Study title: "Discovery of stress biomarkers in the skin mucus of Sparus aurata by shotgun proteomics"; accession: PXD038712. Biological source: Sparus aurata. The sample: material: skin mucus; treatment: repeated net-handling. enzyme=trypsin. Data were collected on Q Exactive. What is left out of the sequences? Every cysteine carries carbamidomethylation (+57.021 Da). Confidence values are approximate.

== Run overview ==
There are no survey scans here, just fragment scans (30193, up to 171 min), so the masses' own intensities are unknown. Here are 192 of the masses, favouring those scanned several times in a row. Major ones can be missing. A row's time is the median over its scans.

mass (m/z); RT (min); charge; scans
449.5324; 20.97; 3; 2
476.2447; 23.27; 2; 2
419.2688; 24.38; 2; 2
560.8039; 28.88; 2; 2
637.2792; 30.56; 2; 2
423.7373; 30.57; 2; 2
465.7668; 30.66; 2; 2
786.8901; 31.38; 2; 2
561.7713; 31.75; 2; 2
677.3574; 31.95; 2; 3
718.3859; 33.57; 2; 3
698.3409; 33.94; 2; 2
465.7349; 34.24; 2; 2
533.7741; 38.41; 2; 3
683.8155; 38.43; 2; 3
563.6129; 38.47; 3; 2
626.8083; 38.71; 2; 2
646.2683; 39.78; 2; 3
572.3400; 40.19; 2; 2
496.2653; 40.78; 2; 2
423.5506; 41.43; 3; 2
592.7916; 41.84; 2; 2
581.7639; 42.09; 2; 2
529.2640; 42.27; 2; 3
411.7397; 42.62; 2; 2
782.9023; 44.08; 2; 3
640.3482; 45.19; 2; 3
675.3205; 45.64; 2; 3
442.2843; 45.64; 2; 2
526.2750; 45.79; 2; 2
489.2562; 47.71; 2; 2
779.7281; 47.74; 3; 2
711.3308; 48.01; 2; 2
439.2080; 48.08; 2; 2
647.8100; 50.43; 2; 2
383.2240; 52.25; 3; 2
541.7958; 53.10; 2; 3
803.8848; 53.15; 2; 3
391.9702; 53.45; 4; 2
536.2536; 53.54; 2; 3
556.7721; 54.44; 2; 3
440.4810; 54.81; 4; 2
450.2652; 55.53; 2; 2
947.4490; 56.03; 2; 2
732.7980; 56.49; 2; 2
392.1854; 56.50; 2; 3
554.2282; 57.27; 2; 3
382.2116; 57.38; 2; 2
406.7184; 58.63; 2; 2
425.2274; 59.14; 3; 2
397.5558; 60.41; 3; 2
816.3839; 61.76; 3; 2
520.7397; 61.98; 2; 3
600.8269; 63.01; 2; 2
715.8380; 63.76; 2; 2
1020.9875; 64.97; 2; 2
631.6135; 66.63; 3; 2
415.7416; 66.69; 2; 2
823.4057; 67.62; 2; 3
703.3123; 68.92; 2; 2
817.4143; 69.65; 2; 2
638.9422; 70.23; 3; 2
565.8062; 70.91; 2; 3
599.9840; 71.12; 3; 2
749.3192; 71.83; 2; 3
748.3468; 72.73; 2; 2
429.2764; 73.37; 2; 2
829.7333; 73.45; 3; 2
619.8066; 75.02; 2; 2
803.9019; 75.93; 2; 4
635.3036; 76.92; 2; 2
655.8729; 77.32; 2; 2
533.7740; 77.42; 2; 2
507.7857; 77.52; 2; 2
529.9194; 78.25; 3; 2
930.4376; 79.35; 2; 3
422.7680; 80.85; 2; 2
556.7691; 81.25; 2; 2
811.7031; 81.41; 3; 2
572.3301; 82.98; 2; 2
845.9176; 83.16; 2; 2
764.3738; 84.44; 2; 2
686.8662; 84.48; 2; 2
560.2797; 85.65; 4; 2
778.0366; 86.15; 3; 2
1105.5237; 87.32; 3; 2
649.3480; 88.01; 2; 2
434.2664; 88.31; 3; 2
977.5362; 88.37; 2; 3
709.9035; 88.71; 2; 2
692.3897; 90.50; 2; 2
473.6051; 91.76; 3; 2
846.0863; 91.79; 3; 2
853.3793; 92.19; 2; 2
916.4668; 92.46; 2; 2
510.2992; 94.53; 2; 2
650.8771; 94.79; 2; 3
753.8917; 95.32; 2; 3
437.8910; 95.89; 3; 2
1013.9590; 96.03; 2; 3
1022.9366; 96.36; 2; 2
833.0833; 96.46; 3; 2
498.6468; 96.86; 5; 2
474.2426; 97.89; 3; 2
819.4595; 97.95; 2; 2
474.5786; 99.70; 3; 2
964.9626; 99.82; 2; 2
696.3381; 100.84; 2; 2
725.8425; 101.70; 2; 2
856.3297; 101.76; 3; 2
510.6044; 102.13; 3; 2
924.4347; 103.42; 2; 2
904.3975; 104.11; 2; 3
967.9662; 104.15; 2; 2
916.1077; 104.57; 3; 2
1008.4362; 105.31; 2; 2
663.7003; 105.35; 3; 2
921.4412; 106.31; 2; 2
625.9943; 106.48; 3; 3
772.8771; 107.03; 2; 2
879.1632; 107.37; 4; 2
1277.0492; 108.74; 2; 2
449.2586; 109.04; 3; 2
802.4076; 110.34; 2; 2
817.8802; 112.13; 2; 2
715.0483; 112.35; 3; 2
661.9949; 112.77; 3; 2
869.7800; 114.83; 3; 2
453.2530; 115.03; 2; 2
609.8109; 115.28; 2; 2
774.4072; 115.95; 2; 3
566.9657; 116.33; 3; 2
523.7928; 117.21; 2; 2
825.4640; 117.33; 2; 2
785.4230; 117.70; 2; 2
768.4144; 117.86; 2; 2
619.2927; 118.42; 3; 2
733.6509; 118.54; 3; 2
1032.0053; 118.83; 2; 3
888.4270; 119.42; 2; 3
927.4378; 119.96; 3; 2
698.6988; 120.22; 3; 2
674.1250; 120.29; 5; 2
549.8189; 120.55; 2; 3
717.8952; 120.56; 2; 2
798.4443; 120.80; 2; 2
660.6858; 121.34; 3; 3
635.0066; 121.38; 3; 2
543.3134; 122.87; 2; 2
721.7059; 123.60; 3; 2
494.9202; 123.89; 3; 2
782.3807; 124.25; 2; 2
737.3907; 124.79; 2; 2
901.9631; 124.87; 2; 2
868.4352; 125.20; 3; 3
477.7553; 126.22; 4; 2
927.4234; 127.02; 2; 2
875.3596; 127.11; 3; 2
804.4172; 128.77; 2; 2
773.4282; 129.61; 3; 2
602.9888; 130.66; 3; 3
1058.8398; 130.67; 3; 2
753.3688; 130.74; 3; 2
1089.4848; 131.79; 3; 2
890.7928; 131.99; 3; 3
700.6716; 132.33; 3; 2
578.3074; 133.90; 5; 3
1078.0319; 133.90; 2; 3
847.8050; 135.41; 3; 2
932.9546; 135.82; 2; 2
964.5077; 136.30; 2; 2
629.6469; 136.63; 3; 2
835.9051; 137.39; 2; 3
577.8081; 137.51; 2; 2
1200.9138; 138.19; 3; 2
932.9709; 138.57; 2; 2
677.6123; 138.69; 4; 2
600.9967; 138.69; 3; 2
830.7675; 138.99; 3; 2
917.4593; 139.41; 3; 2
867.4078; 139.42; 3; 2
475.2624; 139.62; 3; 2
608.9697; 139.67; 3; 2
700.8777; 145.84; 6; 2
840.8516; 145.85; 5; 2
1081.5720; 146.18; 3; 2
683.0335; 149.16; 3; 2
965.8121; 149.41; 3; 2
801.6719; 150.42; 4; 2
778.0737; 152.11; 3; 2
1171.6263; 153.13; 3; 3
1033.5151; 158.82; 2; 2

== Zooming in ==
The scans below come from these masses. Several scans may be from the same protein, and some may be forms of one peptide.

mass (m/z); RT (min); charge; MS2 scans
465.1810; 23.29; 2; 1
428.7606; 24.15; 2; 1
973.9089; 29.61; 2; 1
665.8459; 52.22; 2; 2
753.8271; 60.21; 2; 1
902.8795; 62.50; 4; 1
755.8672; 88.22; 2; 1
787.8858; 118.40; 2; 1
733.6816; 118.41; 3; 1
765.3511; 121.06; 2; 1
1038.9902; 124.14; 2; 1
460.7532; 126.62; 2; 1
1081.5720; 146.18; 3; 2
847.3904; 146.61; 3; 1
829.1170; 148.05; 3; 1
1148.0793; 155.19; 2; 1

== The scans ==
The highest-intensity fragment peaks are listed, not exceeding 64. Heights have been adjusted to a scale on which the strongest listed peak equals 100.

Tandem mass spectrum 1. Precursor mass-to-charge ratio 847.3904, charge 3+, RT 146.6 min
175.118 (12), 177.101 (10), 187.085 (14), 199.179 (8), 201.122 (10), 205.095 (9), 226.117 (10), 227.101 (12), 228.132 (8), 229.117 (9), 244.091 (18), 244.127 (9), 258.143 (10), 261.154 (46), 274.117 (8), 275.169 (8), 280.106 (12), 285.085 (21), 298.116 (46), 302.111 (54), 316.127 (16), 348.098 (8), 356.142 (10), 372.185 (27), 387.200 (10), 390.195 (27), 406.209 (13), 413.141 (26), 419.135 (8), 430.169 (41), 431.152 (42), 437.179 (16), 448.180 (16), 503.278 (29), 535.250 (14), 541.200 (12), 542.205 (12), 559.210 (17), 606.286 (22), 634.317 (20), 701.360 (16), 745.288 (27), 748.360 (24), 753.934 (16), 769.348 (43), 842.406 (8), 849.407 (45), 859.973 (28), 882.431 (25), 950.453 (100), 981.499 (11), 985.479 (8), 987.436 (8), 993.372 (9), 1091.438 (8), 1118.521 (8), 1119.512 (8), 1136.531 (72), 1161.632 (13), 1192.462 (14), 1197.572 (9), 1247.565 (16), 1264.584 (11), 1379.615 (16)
Peak labels: {"y6": 769.348, "y7": 882.431, "y5": 606.286, "b4-H2O": 437.179, "y4": 535.250, "b2-H2O": 187.085, "y3": 406.209, "y8": 981.499, "a2": 177.101, "y2-NH3": 258.143, "b2": 205.095, "y10": 1197.572, "y2": 275.169}
First choice: GFYSLPEEGESFSEVIYAEMQK, 90%

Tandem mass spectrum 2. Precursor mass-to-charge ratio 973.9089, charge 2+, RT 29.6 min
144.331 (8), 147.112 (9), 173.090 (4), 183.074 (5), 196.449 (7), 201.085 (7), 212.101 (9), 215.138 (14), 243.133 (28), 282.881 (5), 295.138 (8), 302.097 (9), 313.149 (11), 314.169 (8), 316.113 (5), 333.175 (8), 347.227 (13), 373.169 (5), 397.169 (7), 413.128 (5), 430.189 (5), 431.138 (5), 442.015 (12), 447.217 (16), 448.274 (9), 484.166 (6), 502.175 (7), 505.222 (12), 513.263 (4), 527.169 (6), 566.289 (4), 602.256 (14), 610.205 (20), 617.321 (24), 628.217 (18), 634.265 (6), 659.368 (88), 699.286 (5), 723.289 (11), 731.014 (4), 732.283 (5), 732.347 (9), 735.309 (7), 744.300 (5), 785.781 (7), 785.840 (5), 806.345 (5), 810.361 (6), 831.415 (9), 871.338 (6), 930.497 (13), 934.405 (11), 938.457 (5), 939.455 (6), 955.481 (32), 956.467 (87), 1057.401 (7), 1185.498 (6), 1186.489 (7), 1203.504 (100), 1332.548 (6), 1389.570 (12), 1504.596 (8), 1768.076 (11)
Peak labels: {"y12": 1203.504, "b2": 243.133, "a2": 215.138, "y12++": 602.256, "y5": 505.222, "y14": 1389.570, "y9": 934.405, "internal EDG": 302.097, "y1": 147.112, "y3": 333.175, "b3": 314.169, "y15": 1504.596, "y12-NH3": 1186.489, "y7": 735.309, "y12-H2O": 1185.498, "y6": 634.265, "y13": 1332.548, "y8": 806.345, "y4-H2O": 430.189, "internal EDGE": 431.138, "internal AED": 316.113, "b7": 744.300}
First choice: IEAEDGEPGDQATEGDADK, 99%

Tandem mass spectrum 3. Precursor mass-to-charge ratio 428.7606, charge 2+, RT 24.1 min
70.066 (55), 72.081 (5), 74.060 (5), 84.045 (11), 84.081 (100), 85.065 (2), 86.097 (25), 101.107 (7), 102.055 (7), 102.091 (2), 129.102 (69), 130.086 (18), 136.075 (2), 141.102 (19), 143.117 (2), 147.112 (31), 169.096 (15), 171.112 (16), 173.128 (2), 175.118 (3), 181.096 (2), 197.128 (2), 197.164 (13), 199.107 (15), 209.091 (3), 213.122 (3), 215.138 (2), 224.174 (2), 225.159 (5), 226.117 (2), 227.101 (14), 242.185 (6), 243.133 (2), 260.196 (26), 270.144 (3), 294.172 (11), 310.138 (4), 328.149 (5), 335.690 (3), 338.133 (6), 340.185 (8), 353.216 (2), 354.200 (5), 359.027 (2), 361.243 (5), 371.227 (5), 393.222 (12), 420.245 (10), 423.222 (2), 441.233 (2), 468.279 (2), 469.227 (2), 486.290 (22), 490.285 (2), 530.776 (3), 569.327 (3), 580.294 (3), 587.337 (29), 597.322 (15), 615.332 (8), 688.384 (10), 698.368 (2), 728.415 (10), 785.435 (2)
Peak labels: {"K-NH3 immonium": 84.081, "y1-H2O": 129.102, "P immonium": 70.066, "y1": 147.112, "y2": 260.196, "L/I immonium": 86.097, "y4": 486.290, "y1-NH3": 130.086, "b5": 597.322, "E-H2O immonium": 84.045, "prec-NH3++": 420.245, "y6": 728.415, "internal IEP": 340.185, "y5": 615.332, "E immonium": 102.055, "a1": 101.107, "b2": 242.185, "b3": 371.227, "b3-NH3": 354.200, "b2-NH3": 225.159, "b5-NH3": 580.294, "a5": 569.327, "b3-H2O": 353.216, "internal IEPE": 469.227, "b2-H2O": 224.174, "b4": 468.279}
First choice: KIEPELK, 98%

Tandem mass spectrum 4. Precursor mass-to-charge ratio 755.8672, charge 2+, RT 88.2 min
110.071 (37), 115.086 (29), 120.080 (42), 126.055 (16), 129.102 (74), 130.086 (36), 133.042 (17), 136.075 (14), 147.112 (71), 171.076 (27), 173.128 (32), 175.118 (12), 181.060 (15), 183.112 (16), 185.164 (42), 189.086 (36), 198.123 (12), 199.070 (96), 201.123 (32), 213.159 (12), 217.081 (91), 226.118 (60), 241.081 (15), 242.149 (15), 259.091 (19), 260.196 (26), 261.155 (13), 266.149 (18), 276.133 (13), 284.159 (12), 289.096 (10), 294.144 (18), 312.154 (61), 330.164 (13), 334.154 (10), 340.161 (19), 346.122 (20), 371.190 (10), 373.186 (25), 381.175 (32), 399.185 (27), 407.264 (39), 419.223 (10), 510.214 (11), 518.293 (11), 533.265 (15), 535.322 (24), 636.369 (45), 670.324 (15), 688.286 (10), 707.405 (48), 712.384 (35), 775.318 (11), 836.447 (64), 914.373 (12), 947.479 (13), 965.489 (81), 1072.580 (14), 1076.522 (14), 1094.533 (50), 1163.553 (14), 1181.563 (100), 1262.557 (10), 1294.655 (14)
Peak labels: {"y10": 1181.563, "b2-H2O": 199.070, "b2": 217.081, "y8": 965.489, "y1-H2O": 129.102, "y1": 147.112, "y7": 836.447, "b3-H2O": 312.154, "y9": 1094.533, "y6": 707.405, "y5": 636.369, "F immonium": 120.080, "y3": 407.264, "a2": 189.086, "y1-NH3": 130.086, "internal SL": 201.123, "internal SL-CO": 173.128, "b4-H2O": 399.185, "y2": 260.196, "y4": 535.322, "internal SEE": 346.122, "internal EE": 259.091, "internal SL-H2O": 183.112, "internal EE-H2O": 241.081, "y11": 1294.655, "y9-H2O": 1076.522, "y10-H2O": 1163.553, "y8-H2O": 947.479, "internal QF": 276.133, "b3": 330.164, "y4-NH3": 518.293}
First choice: ESLSEEEATQFLK, 50% or ESLSEEEATQFIK, 50%
These differ only by I and L, which have the same mass.
Likely co-fragmented peptide: VIPQFMCQGGDFTNHNGTGGK [z=3] - b2 213.159, y3 261.155, y5 419.223, y6 533.265, y7 670.324

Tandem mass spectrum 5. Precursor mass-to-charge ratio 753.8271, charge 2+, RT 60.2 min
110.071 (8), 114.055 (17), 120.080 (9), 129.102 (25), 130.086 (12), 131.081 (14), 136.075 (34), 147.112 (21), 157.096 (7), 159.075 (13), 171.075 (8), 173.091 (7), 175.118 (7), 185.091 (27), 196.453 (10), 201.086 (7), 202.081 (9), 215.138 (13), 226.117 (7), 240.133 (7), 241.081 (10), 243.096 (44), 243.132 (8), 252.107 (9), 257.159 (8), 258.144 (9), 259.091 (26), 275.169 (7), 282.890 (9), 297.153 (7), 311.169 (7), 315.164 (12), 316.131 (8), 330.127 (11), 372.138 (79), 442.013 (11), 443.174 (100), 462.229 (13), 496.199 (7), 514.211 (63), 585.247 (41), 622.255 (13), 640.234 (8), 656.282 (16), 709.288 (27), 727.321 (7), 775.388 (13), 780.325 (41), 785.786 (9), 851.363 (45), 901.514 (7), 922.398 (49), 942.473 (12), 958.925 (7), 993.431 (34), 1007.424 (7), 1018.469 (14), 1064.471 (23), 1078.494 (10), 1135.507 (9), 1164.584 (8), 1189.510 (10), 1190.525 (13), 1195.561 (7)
Peak labels: {"b4": 443.174, "b3": 372.138, "b5": 514.211, "y9": 922.398, "y8": 851.363, "b2": 243.096, "b6": 585.247, "y7": 780.325, "y10": 993.431, "y6": 709.288, "internal EE": 259.091, "y1-H2O": 129.102, "y11": 1064.471, "y1": 147.112, "b1": 114.055, "b7": 656.282, "internal AS-CO": 131.081, "y4": 462.229, "internal AS": 159.075, "y5": 622.255, "y1-NH3": 130.086, "internal EEA": 330.127, "internal EE-H2O": 241.081, "internal SN": 202.081, "y12": 1135.507, "b5-H2O": 496.199, "internal EA": 201.086, "internal EA-CO": 173.091, "b8": 727.321}
First choice: [+42.0106]-AEEAAAAAASCSNNK, 99%

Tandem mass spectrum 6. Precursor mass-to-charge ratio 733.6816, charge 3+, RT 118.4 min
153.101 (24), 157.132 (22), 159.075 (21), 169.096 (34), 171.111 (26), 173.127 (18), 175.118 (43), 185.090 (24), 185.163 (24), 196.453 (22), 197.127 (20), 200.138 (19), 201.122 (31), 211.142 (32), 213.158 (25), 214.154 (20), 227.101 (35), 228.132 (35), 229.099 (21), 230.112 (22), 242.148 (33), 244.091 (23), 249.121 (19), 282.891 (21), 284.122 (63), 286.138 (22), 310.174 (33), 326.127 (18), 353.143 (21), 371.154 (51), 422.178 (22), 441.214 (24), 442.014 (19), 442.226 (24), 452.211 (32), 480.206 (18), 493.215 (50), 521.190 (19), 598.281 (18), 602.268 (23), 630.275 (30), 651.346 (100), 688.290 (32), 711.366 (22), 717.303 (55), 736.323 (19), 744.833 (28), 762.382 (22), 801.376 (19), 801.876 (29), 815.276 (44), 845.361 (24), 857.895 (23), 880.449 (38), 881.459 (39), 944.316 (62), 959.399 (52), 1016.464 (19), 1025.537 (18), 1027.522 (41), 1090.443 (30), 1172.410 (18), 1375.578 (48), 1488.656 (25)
Peak labels: {"b3": 284.122, "y6": 717.303, "y8": 959.399, "b4": 371.154, "y4": 493.215, "y12": 1375.578, "y1": 175.118, "b9": 881.459, "internal VQ": 228.132, "b2": 169.096, "internal QL": 242.148, "y12++": 688.290, "b5-H2O": 452.211, "y5": 630.275, "y9": 1090.443, "y14++ isotope": 801.876, "y13++": 744.833, "internal LG": 171.111, "y13": 1488.656, "y7": 845.361, "y10++": 602.268, "y3": 422.178, "internal LGD": 286.138, "b7": 711.366, "b4-H2O": 353.143, "internal AS": 159.075, "internal QL-CO": 214.154, "y13-NH3++": 736.323, "y14++": 801.376, "internal VQ-CO": 200.138, "y8++": 480.206, "b6": 598.281}
First choice: PADSVQLLGDLMNQSHASCR, 99%

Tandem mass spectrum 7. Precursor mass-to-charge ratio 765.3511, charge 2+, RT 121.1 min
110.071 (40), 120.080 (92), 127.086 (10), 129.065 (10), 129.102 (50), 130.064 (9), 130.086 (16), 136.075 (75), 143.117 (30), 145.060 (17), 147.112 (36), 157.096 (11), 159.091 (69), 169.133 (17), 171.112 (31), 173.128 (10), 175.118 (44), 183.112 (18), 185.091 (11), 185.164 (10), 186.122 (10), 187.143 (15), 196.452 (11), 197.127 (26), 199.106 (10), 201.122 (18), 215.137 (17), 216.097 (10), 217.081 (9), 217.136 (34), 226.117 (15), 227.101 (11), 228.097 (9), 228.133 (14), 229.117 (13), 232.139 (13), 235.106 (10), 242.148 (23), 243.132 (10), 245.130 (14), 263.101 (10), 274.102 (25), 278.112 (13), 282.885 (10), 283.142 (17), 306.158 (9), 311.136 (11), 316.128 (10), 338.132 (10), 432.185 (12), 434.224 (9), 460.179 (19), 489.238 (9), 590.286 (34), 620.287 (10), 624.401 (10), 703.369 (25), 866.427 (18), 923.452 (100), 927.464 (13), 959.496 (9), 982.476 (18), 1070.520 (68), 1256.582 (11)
Peak labels: {"y8": 923.452, "F immonium": 120.080, "Y immonium": 136.075, "W immonium": 159.091, "y9": 1070.520, "y1": 175.118, "y5": 590.286, "internal LT-H2O": 197.127, "b3": 274.102, "y6": 703.369, "b4": 460.179, "y7": 866.427, "internal LT": 215.137, "b2": 145.060, "internal LT-CO": 187.143, "y2": 232.139, "a4": 432.185, "internal EW": 316.128, "y10-NH3++": 620.287, "y4": 489.238}
First choice: SGEWFGYLTQEGR, 99%

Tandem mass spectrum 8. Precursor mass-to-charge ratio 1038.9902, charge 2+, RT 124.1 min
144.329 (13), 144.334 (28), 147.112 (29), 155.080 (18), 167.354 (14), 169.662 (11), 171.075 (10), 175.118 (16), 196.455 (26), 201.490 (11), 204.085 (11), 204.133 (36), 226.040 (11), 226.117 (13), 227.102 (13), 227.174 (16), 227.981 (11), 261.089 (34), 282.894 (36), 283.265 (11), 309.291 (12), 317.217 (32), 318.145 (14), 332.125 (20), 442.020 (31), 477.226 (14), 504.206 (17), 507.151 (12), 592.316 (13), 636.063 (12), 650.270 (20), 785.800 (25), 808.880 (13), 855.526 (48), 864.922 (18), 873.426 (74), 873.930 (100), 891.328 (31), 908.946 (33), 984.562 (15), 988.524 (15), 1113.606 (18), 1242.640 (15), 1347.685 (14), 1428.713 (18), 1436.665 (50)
Peak labels: {"y16++ isotope": 873.930, "y16++": 873.426, "y8": 855.526, "y2": 204.133, "b2": 261.089, "y17++": 908.946, "y3": 317.217, "y1": 147.112, "b3": 332.125, "y16-NH3++": 864.922, "y10": 1113.606, "y13": 1428.713, "internal PGYGE": 504.206, "y11": 1242.640, "y9": 984.562, "internal PGY": 318.145, "internal APG": 226.117}
First choice: MEAPGYGEEEEPLNTILGK, 99%

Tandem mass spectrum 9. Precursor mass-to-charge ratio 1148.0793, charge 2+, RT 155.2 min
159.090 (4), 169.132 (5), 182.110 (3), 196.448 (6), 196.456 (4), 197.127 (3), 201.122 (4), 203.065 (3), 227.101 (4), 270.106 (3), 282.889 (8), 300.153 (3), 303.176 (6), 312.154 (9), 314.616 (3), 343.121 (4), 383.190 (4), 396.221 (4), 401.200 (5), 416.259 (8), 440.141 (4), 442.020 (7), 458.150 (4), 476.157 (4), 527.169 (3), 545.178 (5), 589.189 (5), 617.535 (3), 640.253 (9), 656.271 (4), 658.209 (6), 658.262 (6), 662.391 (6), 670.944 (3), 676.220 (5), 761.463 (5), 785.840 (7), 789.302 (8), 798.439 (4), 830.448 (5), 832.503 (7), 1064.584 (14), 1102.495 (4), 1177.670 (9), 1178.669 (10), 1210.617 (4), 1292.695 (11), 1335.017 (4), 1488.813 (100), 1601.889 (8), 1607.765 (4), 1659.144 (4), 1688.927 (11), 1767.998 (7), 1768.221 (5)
Peak labels: {"y14": 1488.813, "y10": 1064.584, "y16": 1688.927, "y12": 1292.695, "y11 isotope": 1178.669, "internal PVD": 312.154, "y11": 1177.670, "y15": 1601.889, "y4": 416.259, "b8-H2O": 789.302, "y8": 832.503, "y3": 303.176, "y6": 662.391, "y7": 761.463, "b7-H2O": 676.220, "internal PV-CO": 169.132, "b6-H2O": 589.189, "b5": 476.157, "internal SL": 201.122, "b5-H2O": 458.150, "b2": 203.065, "internal PV": 197.127}
First choice: DSDGTMSLPVDITMAVFVIGAR, 90%

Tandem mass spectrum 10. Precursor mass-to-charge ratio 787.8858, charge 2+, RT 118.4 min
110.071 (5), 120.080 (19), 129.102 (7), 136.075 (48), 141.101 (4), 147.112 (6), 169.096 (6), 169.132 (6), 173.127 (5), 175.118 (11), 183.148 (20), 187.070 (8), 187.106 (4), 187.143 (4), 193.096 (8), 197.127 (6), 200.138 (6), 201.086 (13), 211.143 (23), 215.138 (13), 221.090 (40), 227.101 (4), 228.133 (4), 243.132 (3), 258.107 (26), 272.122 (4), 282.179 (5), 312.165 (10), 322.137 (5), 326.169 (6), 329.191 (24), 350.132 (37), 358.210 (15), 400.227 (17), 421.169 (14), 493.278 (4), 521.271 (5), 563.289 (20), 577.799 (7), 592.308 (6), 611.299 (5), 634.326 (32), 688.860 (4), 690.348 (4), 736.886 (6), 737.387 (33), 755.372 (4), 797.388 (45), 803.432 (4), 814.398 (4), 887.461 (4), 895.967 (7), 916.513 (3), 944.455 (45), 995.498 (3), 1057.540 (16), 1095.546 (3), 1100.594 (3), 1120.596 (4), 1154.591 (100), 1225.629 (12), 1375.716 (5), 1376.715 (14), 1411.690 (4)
Peak labels: {"y10": 1154.591, "Y immonium": 136.075, "y7": 797.388, "y8": 944.455, "b2": 221.090, "b3": 350.132, "y6": 634.326, "internal GEA": 258.107, "y3": 329.191, "internal PL": 211.143, "internal PL-CO": 183.148, "y5": 563.289, "F immonium": 120.080, "y4": 400.227, "y9": 1057.540, "internal PLF": 358.210, "b4": 421.169, "internal EA": 201.086, "y11": 1225.629, "y1": 175.118, "y3-NH3": 312.165, "internal GE": 187.070, "a2": 193.096, "y10++": 577.799, "internal PLFYA": 592.308, "internal AP": 169.096, "internal PLFY": 521.271, "a3": 322.137, "internal APL": 282.179, "internal PLFYAY": 755.372, "internal AP-CO": 141.101, "y13": 1411.690}
First choice: YGEAPLFYAYAPGR, 99%

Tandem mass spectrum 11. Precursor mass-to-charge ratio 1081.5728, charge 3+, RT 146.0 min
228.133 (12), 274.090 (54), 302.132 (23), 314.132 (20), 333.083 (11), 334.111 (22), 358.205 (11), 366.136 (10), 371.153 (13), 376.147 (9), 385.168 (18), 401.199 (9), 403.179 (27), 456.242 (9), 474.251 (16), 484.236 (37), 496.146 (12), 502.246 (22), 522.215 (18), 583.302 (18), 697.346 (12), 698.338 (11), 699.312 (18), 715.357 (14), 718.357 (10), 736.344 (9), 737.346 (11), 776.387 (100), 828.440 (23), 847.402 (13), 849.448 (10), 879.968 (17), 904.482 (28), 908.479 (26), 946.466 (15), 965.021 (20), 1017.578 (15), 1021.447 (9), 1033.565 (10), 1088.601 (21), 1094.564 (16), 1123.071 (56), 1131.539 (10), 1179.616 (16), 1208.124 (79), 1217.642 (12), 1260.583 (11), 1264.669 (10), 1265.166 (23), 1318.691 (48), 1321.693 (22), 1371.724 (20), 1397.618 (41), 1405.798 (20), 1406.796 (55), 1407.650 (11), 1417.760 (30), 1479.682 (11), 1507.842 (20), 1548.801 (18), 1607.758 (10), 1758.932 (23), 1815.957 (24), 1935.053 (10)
Peak labels: {"y8": 776.387, "y25++": 1208.124, "y23++": 1123.071, "y13": 1318.691, "b5-H2O": 484.236, "y14": 1417.760, "y9": 904.482, "b4": 403.179, "y18++": 908.479, "y18": 1815.957, "b8": 828.440, "y26++ isotope": 1265.166, "internal SDV": 302.132, "y17": 1758.932, "y27++": 1321.693, "b5": 502.246, "y11": 1088.601, "y19++": 965.021, "b4-H2O": 385.168, "b6-H2O": 583.302, "y15": 1548.801, "y17++": 879.968, "y22++": 1094.564, "a5": 474.251, "y24++": 1179.616, "b7": 715.357, "y12": 1217.642, "internal NI": 228.133, "b7-H2O": 697.346, "y4": 358.205, "y26++": 1264.669, "internal SDVV": 401.199}
First choice: SISDVVNIGIGGSDLGPLMVTEALKPYSAGGPK, 99%

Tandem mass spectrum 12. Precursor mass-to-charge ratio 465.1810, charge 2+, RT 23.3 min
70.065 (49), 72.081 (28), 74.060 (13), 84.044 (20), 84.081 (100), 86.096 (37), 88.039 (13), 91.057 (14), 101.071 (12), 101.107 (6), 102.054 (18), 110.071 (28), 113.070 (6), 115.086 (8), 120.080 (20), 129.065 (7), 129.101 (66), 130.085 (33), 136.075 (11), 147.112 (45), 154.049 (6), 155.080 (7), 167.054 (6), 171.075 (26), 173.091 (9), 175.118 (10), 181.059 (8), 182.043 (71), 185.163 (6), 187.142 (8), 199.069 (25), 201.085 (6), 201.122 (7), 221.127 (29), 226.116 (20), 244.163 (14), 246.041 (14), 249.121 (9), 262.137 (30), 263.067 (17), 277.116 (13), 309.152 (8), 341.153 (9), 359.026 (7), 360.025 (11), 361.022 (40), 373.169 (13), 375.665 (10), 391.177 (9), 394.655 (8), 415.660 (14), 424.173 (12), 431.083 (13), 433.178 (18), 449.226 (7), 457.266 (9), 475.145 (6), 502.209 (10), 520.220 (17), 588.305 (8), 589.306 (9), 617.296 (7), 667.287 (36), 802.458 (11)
Peak labels: {"K-NH3 immonium": 84.081, "y1-H2O": 129.101, "y1": 147.112, "y5": 667.287, "y1-NH3": 130.085, "y2": 262.137, "b2-CH4SO": 199.069, "F immonium": 120.080, "E-H2O immonium": 84.044, "E immonium": 102.054, "prec-CH4SO++": 433.178, "y4": 520.220, "b2": 263.067, "y3-H2O": 373.169, "a1": 88.039, "y4-H2O": 502.209, "y3": 391.177, "K immonium": 101.107}
First choice: DM[+15.9949]FEEDK, 99%

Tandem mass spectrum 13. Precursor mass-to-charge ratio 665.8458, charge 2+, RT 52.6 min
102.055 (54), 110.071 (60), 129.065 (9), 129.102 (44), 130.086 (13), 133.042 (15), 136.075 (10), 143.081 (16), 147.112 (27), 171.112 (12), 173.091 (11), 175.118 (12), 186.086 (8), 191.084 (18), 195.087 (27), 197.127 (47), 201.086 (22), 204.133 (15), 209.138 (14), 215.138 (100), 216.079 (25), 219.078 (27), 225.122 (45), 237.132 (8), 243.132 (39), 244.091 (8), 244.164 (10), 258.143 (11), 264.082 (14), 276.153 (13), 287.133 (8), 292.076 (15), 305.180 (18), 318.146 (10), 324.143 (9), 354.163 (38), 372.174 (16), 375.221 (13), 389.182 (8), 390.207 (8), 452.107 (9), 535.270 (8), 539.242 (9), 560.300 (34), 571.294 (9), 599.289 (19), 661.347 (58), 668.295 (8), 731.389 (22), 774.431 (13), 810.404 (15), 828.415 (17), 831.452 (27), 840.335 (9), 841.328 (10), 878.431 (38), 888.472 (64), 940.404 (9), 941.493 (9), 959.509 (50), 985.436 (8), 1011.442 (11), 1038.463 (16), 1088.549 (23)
Peak labels: {"a2": 215.138, "y10": 888.472, "y7": 661.347, "a1": 102.055, "y11": 959.509, "b2-H2O": 225.122, "y1-H2O": 129.102, "b2": 243.132, "b3-H2O": 354.163, "y6": 560.300, "y9": 831.452, "y1": 147.112, "y12": 1088.549, "internal EA": 201.086, "b3": 372.174, "y2": 276.153, "y3": 375.221, "y1-NH3": 130.086, "y8": 774.431, "internal GL": 171.112, "y2-H2O": 258.143, "internal EA-CO": 173.091, "internal AG": 129.065, "b6-H2O": 539.242, "y11-H2O": 941.493, "internal TGGA": 287.133, "internal AGG": 186.086}
First choice: ELEAGGLTGGAVEK, 99%

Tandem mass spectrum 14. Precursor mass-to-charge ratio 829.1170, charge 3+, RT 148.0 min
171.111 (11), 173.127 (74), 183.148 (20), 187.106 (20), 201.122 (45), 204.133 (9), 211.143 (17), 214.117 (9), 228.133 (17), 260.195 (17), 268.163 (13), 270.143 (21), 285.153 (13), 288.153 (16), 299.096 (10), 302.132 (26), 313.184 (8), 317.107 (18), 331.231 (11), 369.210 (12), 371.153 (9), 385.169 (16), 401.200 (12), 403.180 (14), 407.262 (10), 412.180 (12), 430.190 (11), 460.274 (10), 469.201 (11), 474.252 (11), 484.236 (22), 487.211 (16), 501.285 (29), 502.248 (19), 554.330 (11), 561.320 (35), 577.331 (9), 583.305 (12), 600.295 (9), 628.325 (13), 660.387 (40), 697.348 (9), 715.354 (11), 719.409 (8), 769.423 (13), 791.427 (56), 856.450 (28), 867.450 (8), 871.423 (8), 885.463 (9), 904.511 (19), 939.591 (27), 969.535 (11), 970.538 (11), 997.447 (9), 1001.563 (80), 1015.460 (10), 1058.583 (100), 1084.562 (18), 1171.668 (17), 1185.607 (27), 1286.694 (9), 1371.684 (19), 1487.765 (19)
Against scan 11, the neutral mass is about 757.37 Da lighter. Recurring here: scan 11's b4, b5 and b7. Shifted by that mass: that scan's y11 to 331.231 (y3 here), y12 to 460.274 (y4 here), y13 to 561.320 (y5 here), y14 to 660.387 (y6 here), y15 to 791.427 (y7 here).
Peak labels: {"y10": 1058.583, "y9": 1001.563, "a2": 173.127, "y7": 791.427, "b2": 201.122, "y6": 660.387, "y5": 561.320, "y9++": 501.285, "internal SDV": 302.132, "b5-H2O": 484.236, "b3-H2O": 270.143, "internal PL-CO": 183.148, "b5": 502.248, "y15": 1487.765, "y8": 904.511, "internal GGSD": 317.107, "y2": 260.195, "internal PL": 211.143, "internal NI": 228.133, "y11": 1171.668, "b4-H2O": 385.169, "b3": 288.153, "b4": 403.180, "internal LGP": 268.163, "internal NIG": 285.153, "b6-H2O": 583.305, "internal SDVV": 401.200, "a5": 474.252, "y3": 331.231, "internal IG": 171.111, "b7": 715.354, "y4": 460.274, "b7-H2O": 697.348, "internal VN": 214.117, "b9": 885.463, "y11-H2O++": 577.331, "y12": 1286.694, "internal VVN": 313.184, "b9-H2O": 867.450}
First choice: SISDVVNIGIGGSDLGPLMVTEALK, 99%

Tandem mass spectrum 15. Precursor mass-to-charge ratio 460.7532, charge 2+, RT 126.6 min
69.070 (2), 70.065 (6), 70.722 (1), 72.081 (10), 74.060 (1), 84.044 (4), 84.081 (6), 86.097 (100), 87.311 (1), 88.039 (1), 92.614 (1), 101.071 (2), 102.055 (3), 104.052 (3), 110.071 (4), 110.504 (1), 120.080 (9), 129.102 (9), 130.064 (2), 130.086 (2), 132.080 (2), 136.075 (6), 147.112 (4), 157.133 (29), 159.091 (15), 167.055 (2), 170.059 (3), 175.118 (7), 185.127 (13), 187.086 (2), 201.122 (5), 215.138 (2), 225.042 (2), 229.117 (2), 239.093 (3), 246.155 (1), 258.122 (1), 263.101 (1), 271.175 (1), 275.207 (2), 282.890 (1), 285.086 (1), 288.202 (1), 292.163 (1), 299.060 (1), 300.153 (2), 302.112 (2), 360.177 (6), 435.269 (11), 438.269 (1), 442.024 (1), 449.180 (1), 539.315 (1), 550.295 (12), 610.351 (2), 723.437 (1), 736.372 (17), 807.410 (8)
Peak labels: {"L/I immonium": 86.097, "a2": 157.133, "y5": 736.372, "W immonium": 159.091, "b2": 185.127, "y4": 550.295, "y3": 435.269, "F immonium": 120.080, "y6": 807.410, "y1": 175.118, "y5-NH3++": 360.177, "internal WD": 302.112, "D immonium": 88.039, "internal AW": 258.122, "y2-NH3": 271.175, "y2": 288.202, "internal WDF": 449.180, "internal DF": 263.101}
First choice: LAWDFLR, 99%
Likely co-fragmented peptide: LALDIEIATYKK [z=3] - y1 147.112, y2 275.207, y3 438.269, y4 539.315, y5 610.351, y6 723.437

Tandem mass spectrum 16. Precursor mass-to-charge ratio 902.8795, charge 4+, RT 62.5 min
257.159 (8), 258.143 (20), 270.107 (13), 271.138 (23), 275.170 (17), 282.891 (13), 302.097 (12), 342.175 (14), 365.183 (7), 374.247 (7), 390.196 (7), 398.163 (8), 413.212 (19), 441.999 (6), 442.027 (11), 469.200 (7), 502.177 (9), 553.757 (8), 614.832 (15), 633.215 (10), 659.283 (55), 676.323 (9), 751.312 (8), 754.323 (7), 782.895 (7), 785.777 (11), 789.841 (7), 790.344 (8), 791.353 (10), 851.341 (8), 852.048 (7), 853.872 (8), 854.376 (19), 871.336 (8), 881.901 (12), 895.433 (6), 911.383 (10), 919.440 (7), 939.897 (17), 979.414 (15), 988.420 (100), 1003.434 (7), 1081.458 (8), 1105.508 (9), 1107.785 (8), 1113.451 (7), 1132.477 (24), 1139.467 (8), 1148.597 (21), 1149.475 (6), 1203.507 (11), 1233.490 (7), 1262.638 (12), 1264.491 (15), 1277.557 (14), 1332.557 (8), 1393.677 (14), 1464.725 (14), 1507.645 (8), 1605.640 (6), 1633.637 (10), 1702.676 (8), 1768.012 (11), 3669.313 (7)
Peak labels: {"y19++": 988.420, "y19+++": 659.283, "b10": 1132.477, "y2-NH3": 258.143, "y2": 275.170, "y18++": 939.897, "y19-H2O++": 979.414, "y12": 1277.557, "internal PGD": 270.107, "internal EDG": 302.097, "b11": 1203.507, "y7": 791.353, "b15": 1633.637, "y17++": 911.383, "b6": 633.215, "b5": 502.177, "y10": 1105.508, "y6": 676.323, "y16++": 853.872, "internal PGDQ": 398.163, "y21++": 1081.458, "y2-H2O": 257.159, "b12": 1332.557, "y14": 1507.645, "y15++ isotope": 790.344, "b9": 1003.434, "y8": 919.440, "y3": 390.196, "internal PGDQA": 469.200, "y15++": 789.841, "y14++": 754.323, "a15": 1605.640}
First choice: GDVDDMEKIEAEDGEPGDQATEGDADKDTNADQK, 99%

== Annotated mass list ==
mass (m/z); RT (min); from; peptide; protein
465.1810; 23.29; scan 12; DM[+15.9949]FEEDK; GPI
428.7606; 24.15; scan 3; KIEPELK; GPI
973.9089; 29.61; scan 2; IEAEDGEPGDQATEGDADK; HNRNPU
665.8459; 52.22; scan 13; ELEAGGLTGGAVEK; GPI
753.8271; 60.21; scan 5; [+42.0106]-AEEAAAAAASCSNNK; CUL4B
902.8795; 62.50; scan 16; GDVDDMEKIEAEDGEPGDQATEGDADKDTNADQK; HNRNPU
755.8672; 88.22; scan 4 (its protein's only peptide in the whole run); ESLSEEEATQFLK (I or L uncertain); DAPK1 (rests on one peptide)
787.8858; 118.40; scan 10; YGEAPLFYAYAPGR; GALK2
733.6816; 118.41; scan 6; PADSVQLLGDLMNQSHASCR; GALK2
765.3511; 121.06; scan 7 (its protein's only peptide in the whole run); SGEWFGYLTQEGR; RENBP (rests on one peptide)
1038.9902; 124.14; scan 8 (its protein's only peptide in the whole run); MEAPGYGEEEEPLNTILGK; DCAF13 (rests on one peptide)
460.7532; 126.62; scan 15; LAWDFLR; ERAP1
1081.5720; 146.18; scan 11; SISDVVNIGIGGSDLGPLMVTEALKPYSAGGPK; GPI
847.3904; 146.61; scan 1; GFYSLPEEGESFSEVIYAEMQK; HNRNPU
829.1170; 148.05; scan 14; SISDVVNIGIGGSDLGPLMVTEALK; GPI
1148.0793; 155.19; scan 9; DSDGTMSLPVDITMAVFVIGAR; ERAP1

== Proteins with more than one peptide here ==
- Scans 1, 2 and 16: 3 peptides of Heterogeneous nuclear ribonucleoprotein U (HNRNPU, A0A671WKQ2). These scans cover residues 133-166 and 565-586 of its 813 residues.
- Scans 3, 11, 12, 13 and 14: 5 peptides of Glucose-6-phosphate isomerase (GPI, A0A671TGH4). These scans cover residues 27-33, 145-177, 451-464 and 527-533 of its 557 residues.
- Scans 6 and 10: 2 peptides of N-acetylgalactosamine kinase (GALK2, A0A671VW61). These scans cover residues 34-47 and 358-377 of its 463 residues.
- Scans 9 and 15: 2 peptides of Aminopeptidase (ERAP1, A0A671WWM2). These scans cover residues 750-771 and 842-848 of its 940 residues.